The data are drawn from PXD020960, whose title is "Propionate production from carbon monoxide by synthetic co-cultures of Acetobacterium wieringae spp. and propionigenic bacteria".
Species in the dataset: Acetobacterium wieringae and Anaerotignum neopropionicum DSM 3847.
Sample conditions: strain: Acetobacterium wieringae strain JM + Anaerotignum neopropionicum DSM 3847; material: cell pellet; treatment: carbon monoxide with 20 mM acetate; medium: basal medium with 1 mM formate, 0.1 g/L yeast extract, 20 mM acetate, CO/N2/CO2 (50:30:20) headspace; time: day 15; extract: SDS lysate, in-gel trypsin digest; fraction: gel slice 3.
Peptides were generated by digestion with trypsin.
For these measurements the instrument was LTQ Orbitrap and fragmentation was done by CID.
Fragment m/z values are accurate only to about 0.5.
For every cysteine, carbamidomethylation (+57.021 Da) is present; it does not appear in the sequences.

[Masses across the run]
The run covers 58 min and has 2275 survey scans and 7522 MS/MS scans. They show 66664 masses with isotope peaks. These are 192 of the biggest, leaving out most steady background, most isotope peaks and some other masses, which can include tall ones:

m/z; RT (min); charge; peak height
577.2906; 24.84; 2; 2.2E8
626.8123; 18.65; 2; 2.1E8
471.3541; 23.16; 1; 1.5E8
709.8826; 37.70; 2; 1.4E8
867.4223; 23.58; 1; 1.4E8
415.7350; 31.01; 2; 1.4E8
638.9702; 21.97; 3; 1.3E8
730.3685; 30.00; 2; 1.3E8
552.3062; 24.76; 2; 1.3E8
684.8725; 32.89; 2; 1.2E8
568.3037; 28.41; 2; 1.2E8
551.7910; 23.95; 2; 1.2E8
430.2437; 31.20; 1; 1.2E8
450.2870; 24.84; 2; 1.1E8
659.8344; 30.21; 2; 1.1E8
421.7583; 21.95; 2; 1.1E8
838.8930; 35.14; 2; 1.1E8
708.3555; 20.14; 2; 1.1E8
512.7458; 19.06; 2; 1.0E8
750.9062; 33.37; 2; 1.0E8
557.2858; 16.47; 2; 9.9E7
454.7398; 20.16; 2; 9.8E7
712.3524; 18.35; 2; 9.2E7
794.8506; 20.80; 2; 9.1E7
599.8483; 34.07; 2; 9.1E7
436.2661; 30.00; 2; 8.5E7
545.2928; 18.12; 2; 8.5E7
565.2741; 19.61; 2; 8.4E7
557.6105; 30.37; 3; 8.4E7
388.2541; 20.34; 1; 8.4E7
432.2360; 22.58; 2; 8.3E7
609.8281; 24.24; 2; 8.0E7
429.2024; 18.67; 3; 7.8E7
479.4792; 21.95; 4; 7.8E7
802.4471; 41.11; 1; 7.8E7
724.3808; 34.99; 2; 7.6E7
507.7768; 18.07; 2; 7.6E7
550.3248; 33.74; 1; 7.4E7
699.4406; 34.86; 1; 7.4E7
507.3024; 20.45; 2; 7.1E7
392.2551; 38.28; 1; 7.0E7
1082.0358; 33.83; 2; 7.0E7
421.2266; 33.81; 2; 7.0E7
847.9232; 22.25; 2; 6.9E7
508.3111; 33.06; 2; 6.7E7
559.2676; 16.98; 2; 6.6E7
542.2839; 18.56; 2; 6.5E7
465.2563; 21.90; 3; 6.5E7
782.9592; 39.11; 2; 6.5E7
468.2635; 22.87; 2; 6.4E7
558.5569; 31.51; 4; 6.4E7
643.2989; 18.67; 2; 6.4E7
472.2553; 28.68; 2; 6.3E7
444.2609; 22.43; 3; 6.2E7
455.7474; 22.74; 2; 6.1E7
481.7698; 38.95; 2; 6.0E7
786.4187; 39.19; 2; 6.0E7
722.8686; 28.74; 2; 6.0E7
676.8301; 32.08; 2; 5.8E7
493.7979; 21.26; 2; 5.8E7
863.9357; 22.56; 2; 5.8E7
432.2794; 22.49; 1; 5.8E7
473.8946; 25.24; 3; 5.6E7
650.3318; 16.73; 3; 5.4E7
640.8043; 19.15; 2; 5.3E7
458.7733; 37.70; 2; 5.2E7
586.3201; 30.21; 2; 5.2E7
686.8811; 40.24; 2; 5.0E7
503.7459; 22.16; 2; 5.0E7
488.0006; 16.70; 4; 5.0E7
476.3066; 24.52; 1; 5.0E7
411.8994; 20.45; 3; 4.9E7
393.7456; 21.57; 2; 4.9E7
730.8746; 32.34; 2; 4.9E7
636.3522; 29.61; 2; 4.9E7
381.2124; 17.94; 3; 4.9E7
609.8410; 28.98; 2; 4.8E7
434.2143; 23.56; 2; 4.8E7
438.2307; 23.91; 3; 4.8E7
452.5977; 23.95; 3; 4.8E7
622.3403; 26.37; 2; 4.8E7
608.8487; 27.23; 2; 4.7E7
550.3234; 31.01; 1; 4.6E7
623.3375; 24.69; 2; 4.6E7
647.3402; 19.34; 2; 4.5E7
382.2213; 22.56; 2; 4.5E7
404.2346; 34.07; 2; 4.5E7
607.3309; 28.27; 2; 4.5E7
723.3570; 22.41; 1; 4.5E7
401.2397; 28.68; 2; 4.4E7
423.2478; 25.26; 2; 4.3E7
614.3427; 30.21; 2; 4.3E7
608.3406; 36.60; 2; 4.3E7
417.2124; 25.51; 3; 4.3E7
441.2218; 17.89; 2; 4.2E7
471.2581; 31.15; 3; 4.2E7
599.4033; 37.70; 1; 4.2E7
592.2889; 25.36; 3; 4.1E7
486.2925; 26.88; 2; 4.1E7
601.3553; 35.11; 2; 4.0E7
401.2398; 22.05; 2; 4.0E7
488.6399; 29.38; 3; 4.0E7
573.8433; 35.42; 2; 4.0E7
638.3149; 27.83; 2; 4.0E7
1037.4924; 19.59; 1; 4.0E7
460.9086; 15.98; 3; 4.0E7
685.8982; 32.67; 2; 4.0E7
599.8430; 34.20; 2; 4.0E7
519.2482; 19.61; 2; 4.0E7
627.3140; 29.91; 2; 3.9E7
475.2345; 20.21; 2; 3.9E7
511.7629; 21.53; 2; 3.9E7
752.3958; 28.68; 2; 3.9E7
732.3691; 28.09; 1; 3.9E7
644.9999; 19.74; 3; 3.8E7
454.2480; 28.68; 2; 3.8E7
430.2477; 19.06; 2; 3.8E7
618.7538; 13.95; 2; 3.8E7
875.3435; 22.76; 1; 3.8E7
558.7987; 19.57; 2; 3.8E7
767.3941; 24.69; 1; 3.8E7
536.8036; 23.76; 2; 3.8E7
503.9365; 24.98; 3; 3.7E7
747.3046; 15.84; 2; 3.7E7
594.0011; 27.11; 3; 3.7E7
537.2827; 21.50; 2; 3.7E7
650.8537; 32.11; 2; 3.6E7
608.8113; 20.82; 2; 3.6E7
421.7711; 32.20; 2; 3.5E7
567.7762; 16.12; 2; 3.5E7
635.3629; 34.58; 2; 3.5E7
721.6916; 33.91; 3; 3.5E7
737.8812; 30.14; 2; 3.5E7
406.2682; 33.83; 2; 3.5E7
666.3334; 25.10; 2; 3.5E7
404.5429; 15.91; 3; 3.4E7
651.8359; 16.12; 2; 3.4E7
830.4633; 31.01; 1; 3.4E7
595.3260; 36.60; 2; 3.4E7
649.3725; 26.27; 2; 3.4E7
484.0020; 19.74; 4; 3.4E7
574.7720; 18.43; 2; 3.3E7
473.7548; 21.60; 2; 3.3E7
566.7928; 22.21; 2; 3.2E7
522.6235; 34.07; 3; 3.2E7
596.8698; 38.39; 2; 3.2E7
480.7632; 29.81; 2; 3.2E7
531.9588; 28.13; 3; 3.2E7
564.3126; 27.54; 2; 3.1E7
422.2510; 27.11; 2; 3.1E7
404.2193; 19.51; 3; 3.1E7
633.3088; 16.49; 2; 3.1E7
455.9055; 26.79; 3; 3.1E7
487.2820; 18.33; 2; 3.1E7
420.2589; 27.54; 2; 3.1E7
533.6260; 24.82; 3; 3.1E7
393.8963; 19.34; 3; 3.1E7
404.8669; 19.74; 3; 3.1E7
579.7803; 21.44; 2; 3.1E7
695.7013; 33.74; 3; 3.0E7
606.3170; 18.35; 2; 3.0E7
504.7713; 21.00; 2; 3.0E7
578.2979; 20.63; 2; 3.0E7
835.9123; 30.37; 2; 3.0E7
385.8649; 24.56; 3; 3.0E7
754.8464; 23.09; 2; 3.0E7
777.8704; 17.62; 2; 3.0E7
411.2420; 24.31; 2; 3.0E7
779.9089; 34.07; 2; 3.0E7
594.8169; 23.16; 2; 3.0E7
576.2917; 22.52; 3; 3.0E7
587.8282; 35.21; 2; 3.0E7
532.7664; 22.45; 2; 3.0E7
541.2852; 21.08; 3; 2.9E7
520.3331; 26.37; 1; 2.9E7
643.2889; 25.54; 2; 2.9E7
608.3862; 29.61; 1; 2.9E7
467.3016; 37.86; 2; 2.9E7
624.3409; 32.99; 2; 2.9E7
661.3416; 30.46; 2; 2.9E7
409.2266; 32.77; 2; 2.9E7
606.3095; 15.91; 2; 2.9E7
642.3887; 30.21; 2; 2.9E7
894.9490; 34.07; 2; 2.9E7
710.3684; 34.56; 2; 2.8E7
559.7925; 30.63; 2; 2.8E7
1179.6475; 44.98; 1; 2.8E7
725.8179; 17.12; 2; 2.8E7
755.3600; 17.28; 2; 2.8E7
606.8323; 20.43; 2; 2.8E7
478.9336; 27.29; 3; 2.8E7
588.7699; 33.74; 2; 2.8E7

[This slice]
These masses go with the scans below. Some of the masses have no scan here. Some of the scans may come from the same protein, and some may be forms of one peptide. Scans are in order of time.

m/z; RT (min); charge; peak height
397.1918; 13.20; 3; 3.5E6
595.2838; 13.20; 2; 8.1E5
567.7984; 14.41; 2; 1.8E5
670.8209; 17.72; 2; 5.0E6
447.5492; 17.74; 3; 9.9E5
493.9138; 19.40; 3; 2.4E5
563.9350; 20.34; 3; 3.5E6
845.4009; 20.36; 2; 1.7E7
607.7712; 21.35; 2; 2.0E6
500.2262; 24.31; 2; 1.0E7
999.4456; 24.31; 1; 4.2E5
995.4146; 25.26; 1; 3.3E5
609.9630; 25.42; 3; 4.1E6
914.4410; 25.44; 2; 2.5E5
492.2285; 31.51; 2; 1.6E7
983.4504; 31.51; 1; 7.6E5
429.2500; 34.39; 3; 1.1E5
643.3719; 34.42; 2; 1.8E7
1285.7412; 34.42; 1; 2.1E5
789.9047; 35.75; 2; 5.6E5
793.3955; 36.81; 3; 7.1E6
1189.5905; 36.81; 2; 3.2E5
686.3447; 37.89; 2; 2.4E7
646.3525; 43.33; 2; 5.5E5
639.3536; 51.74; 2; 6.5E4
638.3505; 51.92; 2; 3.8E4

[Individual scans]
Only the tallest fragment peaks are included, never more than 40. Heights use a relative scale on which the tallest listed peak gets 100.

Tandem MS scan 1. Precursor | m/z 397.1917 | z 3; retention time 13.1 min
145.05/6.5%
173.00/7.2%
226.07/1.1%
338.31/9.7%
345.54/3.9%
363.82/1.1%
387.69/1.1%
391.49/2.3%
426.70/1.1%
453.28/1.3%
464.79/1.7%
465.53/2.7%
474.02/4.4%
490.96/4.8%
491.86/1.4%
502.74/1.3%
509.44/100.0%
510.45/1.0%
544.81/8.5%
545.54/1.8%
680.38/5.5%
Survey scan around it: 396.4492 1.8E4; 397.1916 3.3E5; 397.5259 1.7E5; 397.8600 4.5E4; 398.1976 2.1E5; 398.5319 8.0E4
Annotated peaks: a2 (145.05); b2 (173.00); y2 (338.31); y5^2 (345.54); parent-18^3 (391.49); y7^2 (474.02); y8^2 (509.44); y9^2 (544.81)
Proposed sequence: TAAQEVHDYR (prob. 0.99)

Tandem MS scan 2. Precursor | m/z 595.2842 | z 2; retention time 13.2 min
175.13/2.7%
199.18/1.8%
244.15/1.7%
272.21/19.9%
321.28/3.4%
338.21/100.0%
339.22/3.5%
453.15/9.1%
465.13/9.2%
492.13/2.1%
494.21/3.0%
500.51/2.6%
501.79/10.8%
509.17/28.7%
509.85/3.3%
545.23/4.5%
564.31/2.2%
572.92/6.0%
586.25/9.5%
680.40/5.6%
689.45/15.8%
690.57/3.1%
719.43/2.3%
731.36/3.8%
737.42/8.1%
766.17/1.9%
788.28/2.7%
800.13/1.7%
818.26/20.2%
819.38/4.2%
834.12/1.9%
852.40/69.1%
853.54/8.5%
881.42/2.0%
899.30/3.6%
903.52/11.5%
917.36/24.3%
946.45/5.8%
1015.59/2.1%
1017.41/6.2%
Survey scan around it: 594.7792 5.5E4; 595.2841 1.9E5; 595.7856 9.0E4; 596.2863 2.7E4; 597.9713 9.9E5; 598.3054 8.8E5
Annotated peaks: y1 (175.13); b3 (244.15); y2-17 (321.28); y2 (338.21); y3 (453.15); y8^2 (509.17); parent-18^2 (586.25); y5 (689.45); y5 13C (690.57); b7-18 (719.43); b7 (737.42); y6 (818.26); y6 13C (819.38); b8 (852.40); b8 13C (853.54); y7 (946.45); b9 (1015.59); y8 (1017.41)
Proposed sequence: TAAQEVHDYR (prob. 0.99)

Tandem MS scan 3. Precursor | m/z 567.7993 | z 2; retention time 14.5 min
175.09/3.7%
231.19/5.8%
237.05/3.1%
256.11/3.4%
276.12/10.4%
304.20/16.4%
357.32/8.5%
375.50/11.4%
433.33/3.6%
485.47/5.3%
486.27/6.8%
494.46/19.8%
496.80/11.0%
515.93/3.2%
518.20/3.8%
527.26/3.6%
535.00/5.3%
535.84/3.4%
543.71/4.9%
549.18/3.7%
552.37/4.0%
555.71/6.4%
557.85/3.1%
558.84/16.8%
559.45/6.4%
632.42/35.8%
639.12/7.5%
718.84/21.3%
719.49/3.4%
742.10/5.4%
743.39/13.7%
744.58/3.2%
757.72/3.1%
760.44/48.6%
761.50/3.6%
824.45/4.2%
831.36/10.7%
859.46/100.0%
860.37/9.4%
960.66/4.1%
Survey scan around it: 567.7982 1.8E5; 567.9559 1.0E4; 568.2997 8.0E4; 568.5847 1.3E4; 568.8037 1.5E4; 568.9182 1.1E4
Annotated peaks: y1 (175.09); b2 (276.12); y2 (304.20); b3-18 (357.32); b3 (375.50); y3 (433.33); b4-17 (486.27); y8^2 (494.46); parent-18^2 (558.84); y5 (632.42); y6-17 (743.39); y6-17 13C (744.58); y6 (760.44); y6 13C (761.50); b7 (831.36); y7 (859.46); y7 13C (860.37); b8 (960.66)
Proposed sequence: FKVQAQEER (prob. 0.99)

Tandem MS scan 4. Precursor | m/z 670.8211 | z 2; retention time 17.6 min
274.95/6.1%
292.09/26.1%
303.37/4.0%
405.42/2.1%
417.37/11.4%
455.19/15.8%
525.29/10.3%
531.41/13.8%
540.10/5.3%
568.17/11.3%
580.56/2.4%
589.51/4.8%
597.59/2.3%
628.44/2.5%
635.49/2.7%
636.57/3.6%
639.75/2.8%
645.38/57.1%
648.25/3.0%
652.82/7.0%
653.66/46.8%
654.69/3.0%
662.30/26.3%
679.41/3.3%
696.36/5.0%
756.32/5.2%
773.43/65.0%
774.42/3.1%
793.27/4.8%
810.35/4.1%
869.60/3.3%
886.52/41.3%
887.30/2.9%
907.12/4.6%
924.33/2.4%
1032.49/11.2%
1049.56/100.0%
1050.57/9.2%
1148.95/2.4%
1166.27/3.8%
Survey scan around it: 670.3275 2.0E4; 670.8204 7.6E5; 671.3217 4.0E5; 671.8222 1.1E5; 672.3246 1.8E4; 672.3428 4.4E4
Annotated peaks: b2 (292.09); y2 (303.37); y3 (417.37); b3 (455.19); y8^2 (525.29); y4 (531.41); b4 (568.17); y9^2 (589.51); y5-17 (628.44); y5 (645.38); b5-17 (679.41); b5 (696.36); y6-17 (756.32); y6 (773.43); y6 13C (774.42); b6-17 (793.27); b6 (810.35); y7-17 (869.60); y7 (886.52); b7 (924.33); y8-17 (1032.49); y8 (1049.56); y8 13C (1050.57)
Proposed sequence: YQYLQNNNQR (prob. 0.99)

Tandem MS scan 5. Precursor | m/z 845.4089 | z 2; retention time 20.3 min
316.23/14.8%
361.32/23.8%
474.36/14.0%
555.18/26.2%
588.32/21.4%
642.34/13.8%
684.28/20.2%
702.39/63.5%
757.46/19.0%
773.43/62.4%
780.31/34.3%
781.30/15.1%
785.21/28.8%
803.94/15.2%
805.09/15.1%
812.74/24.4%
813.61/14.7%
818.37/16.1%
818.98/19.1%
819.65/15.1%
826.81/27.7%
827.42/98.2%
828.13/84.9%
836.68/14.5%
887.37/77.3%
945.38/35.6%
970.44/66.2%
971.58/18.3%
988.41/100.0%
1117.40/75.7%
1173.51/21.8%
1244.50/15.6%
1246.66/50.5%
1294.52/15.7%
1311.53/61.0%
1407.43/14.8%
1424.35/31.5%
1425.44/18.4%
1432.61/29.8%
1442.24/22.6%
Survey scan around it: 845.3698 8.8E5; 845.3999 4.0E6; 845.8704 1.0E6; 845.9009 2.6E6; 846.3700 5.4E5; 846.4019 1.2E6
Annotated peaks: y3 (361.32); y4 (474.36); b5-18 (555.18); y5 (588.32); b6-18 or y6-18 (684.28); y6 (702.39); y7 (773.43); b7-18 (785.21); parent-18^2 (836.68); y8 (887.37); y9 (988.41); y10 (1117.40); y11 (1246.66); b12-18 (1311.53); y13 (1432.61)
Proposed sequence: EQGEEETNANNLITK (prob. 0.90)

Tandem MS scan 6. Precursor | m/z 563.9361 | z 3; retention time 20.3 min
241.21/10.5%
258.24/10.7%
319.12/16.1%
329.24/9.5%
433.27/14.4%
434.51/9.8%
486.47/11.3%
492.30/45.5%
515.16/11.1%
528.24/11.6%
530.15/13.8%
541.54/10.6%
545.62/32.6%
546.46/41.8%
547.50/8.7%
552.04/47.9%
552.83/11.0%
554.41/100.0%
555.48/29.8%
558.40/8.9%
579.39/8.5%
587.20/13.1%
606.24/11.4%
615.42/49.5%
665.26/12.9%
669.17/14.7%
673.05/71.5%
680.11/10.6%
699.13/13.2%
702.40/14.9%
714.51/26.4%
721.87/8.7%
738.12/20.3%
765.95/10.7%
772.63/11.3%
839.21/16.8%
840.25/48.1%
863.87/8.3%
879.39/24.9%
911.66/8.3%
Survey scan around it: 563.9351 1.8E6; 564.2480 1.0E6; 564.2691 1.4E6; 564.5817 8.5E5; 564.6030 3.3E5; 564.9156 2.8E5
Annotated peaks: b2 (258.24); b10^2 (552.04); b12^2 (665.26); y6 or b6 (702.40); b13^2 (721.87)
Proposed sequence: EQGEEETNANNLITK (prob. 0.60)

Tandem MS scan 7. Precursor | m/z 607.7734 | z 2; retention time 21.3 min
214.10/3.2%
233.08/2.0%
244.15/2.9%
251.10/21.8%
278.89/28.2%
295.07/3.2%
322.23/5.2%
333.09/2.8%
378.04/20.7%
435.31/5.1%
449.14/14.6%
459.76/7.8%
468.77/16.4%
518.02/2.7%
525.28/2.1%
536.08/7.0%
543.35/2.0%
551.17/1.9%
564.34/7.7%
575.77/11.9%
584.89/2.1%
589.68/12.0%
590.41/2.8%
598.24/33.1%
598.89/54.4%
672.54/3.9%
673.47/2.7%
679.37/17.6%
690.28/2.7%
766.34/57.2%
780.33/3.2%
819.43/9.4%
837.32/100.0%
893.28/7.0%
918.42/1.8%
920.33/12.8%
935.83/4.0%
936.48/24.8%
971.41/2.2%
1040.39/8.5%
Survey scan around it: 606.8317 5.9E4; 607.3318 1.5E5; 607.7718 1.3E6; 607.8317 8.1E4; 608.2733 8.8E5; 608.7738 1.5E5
Annotated peaks: a2 (251.10); b2 (278.89); y2 (322.23); b3 (378.04); y3 (435.31); b4 (449.14); y8-18^2 (459.76); y8^2 (468.77); b5 (536.08); y4 (564.34); parent-18^2 (598.89); y5 (679.37); y6 (766.34); b7 (780.33); y7-18 (819.43); y7 (837.32); b8 (893.28); y8-18 (918.42); y8 (936.48); b9 (1040.39)
Proposed sequence: DYVASDELM(+15.99)R (prob. 0.99)

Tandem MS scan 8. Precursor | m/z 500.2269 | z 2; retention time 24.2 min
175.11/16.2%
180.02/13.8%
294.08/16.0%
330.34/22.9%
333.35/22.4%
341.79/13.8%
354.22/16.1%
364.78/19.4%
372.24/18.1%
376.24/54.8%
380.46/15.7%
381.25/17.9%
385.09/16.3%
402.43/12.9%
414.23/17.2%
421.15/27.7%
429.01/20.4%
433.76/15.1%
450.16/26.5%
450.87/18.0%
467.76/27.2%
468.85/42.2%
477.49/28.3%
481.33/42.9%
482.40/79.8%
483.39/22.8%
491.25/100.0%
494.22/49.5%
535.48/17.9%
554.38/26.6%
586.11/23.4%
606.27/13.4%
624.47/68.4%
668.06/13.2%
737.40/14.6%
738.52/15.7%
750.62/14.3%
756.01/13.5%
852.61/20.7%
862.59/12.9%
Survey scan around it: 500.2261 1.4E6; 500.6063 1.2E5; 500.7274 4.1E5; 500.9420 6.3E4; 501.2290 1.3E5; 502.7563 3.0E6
Annotated peaks: y3 (333.35); b3 (376.24); y4-18 (402.43); y5 (477.49); parent-18^2 (491.25); y6 (624.47); y7 (737.40); y8 (852.61)
Proposed sequence: M(+15.99)DLFGSDAK (prob. 0.99)

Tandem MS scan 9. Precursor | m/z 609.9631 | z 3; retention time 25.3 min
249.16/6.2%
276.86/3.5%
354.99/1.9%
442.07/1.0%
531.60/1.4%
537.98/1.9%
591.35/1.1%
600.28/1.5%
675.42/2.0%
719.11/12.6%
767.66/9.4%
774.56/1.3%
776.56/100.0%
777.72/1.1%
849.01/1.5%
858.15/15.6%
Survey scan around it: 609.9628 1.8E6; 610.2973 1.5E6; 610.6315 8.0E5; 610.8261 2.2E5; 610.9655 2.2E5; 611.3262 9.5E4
Annotated peaks: a2 (249.16); b2 (276.86); y13^2 (719.11); y14-18^2 (767.66); y14^2 (776.56); y15^2 (858.15)
Proposed sequence: LYDSQFGNEGVDDIKK (prob. 0.90)

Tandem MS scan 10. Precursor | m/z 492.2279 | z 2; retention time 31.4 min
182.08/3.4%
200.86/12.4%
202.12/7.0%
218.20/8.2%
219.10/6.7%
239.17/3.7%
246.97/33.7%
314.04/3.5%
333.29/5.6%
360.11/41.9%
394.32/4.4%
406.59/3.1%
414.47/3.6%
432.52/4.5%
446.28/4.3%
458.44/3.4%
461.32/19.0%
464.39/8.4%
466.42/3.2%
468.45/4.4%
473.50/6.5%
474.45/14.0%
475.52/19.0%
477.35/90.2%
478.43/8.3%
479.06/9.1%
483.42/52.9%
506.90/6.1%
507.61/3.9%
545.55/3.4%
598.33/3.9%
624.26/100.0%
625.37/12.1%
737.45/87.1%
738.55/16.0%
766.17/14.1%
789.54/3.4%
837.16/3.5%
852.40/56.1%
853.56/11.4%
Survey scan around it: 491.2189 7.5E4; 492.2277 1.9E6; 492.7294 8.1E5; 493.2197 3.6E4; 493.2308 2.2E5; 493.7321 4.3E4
Against scan 8, this peptide measures about 16.00 Da lighter. Shared peaks include that scan's y3, y5, y6, y7 and y8. Moved by the same mass: scan 8's b3 to 360.11.
Annotated peaks: y2 (218.20); y5^2 (239.17); b2 (246.97); y3 (333.29); b3 (360.11); y5 (477.35); y5 13C (478.43); parent-18^2 (483.42); y6 (624.26); y6 13C (625.37); y7 (737.45); y7 13C (738.55); b7 (766.17); b8 (837.16); y8 (852.40); y8 13C (853.56)
Proposed sequence: MDLFGSDAK (prob. 0.99)

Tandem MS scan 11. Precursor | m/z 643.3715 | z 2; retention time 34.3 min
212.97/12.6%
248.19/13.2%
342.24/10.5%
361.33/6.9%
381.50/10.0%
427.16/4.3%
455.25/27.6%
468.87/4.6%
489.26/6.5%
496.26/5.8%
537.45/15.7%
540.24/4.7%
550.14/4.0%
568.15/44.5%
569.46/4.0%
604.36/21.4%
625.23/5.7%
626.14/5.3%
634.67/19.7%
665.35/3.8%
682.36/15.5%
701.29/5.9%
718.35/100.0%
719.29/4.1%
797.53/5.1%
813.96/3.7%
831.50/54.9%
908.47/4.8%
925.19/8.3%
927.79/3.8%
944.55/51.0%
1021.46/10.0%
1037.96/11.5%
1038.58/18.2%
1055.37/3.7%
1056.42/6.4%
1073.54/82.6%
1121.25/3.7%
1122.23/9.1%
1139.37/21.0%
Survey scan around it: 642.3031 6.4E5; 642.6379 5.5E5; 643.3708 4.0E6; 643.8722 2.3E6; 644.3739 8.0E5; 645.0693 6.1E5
Annotated peaks: b2 (212.97); y2 (248.19); b3 (342.24); y3 (361.33); a4 (427.16); b4 (455.25); y4 (489.26); y9^2 (537.45); b5-18 (550.14); b5 (568.15); y5 (604.36); parent-18^2 (634.67); b6-17 (665.35); b6 (682.36); y6-17 (701.29); y6 (718.35); y6 13C (719.29); b7 (797.53); y7 (831.50); b8-17 (908.47); y8 (944.55); b9-17 (1021.46); b9 (1038.58); y9-17 (1056.42); y9 (1073.54); b10 (1139.37)
Proposed sequence: VIELLNDQITK (prob. 0.99)

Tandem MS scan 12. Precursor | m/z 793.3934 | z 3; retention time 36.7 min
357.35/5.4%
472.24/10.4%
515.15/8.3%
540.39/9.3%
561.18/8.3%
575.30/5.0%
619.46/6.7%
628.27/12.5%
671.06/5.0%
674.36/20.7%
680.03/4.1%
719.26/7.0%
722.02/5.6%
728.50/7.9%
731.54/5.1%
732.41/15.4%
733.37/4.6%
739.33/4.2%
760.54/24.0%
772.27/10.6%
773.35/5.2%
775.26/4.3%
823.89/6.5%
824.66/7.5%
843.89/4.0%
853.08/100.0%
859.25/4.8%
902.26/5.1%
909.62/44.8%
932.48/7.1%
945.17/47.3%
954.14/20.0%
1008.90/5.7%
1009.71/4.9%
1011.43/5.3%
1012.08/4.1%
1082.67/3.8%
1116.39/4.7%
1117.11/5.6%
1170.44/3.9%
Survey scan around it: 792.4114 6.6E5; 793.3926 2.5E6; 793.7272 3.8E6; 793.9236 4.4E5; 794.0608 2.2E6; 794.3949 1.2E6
Annotated peaks: y3 (357.35); y4 (472.24); y9^2 (540.39); b5 (561.18); y5 (619.46); b6 (674.36); y6 (732.41); y6 13C (733.37); y13^2 (760.54); b15^2 (823.89); y14^2 (824.66); y15-18^2 (843.89); y15^2 (853.08); y16^2 (909.62); y8 (932.48); y17^2 (945.17); b17^2 (954.14); b18^2 (1011.43); y19^2 (1082.67)
Proposed sequence: VDFQAIGKPDVEM(+15.99)EALM(+15.99)DPLK (prob. 0.99)

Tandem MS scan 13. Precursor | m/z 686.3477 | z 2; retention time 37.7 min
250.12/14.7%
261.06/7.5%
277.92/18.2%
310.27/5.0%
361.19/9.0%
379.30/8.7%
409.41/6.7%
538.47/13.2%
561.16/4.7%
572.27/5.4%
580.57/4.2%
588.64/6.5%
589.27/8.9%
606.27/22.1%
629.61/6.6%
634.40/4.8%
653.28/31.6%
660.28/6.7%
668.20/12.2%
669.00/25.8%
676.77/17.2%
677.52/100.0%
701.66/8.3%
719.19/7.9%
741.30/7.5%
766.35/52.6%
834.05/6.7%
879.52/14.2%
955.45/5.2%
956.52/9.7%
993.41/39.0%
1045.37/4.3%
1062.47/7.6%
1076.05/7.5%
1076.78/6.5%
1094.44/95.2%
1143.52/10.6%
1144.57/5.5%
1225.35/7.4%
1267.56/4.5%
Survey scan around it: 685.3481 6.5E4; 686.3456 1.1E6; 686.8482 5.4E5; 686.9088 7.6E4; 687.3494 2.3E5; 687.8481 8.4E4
Annotated peaks: a2 (250.12); b2-17 (261.06); b2 (277.92); y2 (310.27); b3-18 (361.19); b3 (379.30); y3 (409.41); y4 (538.47); b5-17 (589.27); b5 (606.27); y10^2 (629.61); y5 (653.28); parent-18^2 (677.52); b6 (719.19); y6 (766.35); y7 (879.52); y8 (993.41); b9-17 (1045.37); b9 (1062.47); y9 (1094.44); b10 (1225.35)
Proposed sequence: NYTNLIDEVYK (prob. 0.99)

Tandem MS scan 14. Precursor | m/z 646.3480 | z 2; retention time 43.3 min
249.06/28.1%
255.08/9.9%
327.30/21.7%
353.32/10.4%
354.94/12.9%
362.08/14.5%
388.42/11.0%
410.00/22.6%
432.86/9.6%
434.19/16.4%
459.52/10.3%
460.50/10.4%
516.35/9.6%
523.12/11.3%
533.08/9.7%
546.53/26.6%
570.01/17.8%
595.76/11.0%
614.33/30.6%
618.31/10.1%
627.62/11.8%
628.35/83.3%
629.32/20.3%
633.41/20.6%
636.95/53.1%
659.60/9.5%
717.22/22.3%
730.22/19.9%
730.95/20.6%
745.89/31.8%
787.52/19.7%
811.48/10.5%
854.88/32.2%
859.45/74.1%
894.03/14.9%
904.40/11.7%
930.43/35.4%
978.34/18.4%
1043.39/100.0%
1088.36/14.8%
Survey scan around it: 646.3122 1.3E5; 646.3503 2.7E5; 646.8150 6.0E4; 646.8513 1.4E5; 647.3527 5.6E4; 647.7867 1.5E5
Annotated peaks: b2 (249.06); b3 (362.08); y12^2 (595.76); parent-18^2 (636.95); y8 (730.22); y9 (859.45); b9 (904.40); y10 (930.43); y11 (1043.39); b11 (1088.36)
Proposed sequence: TM(+15.99)LAEAISAALGK (prob. 0.99)

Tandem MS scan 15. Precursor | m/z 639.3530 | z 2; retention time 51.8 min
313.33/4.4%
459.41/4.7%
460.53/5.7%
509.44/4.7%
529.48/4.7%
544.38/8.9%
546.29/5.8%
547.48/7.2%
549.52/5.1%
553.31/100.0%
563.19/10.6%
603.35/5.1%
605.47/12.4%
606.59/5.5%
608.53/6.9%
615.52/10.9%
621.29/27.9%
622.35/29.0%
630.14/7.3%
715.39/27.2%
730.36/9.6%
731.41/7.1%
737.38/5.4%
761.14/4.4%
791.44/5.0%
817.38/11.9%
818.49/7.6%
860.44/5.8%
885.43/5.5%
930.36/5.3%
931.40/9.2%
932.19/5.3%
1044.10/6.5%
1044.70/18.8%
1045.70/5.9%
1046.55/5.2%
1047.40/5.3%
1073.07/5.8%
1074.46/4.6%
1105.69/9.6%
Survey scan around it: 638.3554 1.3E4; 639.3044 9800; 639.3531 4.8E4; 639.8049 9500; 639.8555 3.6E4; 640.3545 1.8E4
Annotated peaks: y5 (459.41); b7 or y8 (730.36); b8 (817.38); b8 13C (818.49); a9 (860.44); a10 (931.40)
Proposed sequence: TMLAEAISAALGK with an M+2 precursor (prob. 0.60); AYGAVVRTNAAGK (prob. 0.05)
Different peptides fit this precursor.

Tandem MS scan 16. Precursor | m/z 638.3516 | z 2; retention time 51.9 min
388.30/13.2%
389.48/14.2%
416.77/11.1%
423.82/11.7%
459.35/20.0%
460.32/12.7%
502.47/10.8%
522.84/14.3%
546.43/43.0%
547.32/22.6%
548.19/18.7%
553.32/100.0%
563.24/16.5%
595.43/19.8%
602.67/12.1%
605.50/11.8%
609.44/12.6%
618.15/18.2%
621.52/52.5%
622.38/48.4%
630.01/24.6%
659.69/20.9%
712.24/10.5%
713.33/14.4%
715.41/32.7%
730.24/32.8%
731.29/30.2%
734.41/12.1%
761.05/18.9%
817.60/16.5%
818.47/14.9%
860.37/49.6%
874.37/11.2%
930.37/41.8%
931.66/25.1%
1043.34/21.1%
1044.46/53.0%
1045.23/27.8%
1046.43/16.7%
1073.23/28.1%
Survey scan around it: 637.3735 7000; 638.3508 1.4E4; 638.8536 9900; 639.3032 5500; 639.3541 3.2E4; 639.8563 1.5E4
Annotated peaks: y4 (388.30); y5 (459.35); y6 (546.43); y7 (659.69); b7 or y8 (730.24); b8 (817.60); y10 (930.37)
Proposed sequence: TMLAEAISAALGK (prob. 0.99)

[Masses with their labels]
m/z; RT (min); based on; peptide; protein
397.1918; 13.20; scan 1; TAAQEVHDYR; ftn
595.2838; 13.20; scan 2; TAAQEVHDYR; ftn
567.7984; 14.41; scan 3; FKVQAQEER; ftn
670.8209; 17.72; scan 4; YQYLQNNNQR; ftn
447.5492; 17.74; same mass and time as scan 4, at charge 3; YQYLQNNNQR; ftn
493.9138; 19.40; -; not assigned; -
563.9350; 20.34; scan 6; EQGEEETNANNLITK (uncertain); ftn, if the peptide is right
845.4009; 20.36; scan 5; EQGEEETNANNLITK; ftn
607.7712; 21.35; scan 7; DYVASDELM(+15.99)R; AAA domain (Dynein-related subfamily) (A0A136WHT1)
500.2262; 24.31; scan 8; M(+15.99)DLFGSDAK; ftn
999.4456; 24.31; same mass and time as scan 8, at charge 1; M(+15.99)DLFGSDAK; ftn
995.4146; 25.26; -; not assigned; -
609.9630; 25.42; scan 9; LYDSQFGNEGVDDIKK; AAA domain (Dynein-related subfamily) (A0A136WHT1)
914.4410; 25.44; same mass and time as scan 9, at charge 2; LYDSQFGNEGVDDIKK; AAA domain (Dynein-related subfamily) (A0A136WHT1)
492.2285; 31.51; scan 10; MDLFGSDAK; ftn
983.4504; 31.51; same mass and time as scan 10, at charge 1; MDLFGSDAK; ftn
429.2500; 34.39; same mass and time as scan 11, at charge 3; VIELLNDQITK; ftn
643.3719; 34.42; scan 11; VIELLNDQITK; ftn
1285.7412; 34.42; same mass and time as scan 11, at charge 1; VIELLNDQITK; ftn
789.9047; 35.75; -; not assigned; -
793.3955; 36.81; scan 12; VDFQAIGKPDVEM(+15.99)EALM(+15.99)DPLK; ftn
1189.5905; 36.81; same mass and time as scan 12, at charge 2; VDFQAIGKPDVEM(+15.99)EALM(+15.99)DPLK; ftn
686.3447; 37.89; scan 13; NYTNLIDEVYK; Capsid protein (A0A136WGA8)
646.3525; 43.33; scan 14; TM(+15.99)LAEAISAALGK; AAA domain (Dynein-related subfamily) (A0A136WHT1)
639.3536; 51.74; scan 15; TMLAEAISAALGK with an M+2 precursor (uncertain); AAA domain (Dynein-related subfamily) (A0A136WHT1), if the peptide is right
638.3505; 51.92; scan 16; TMLAEAISAALGK; AAA domain (Dynein-related subfamily) (A0A136WHT1)

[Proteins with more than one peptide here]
- Scans 1, 2, 3, 4, 5, 8, 10, 11 and 12: 7 peptides of Ferritin (ftn, A0A136WFG9, Anaerotignum neopropionicum). These scans cover residues 6-16, 43-51, 58-88, 106-115 and 126-149 of its 170 residues. Scan 6 may belong here too.
- Scans 7, 9, 14 and 16: 3 peptides of AAA domain (Dynein-related subfamily) (CLNEO_01770, A0A136WHT1, Anaerotignum neopropionicum). These scans cover residues 10-19, 42-54 and 80-95 of its 270 residues. Scan 15 may belong here too.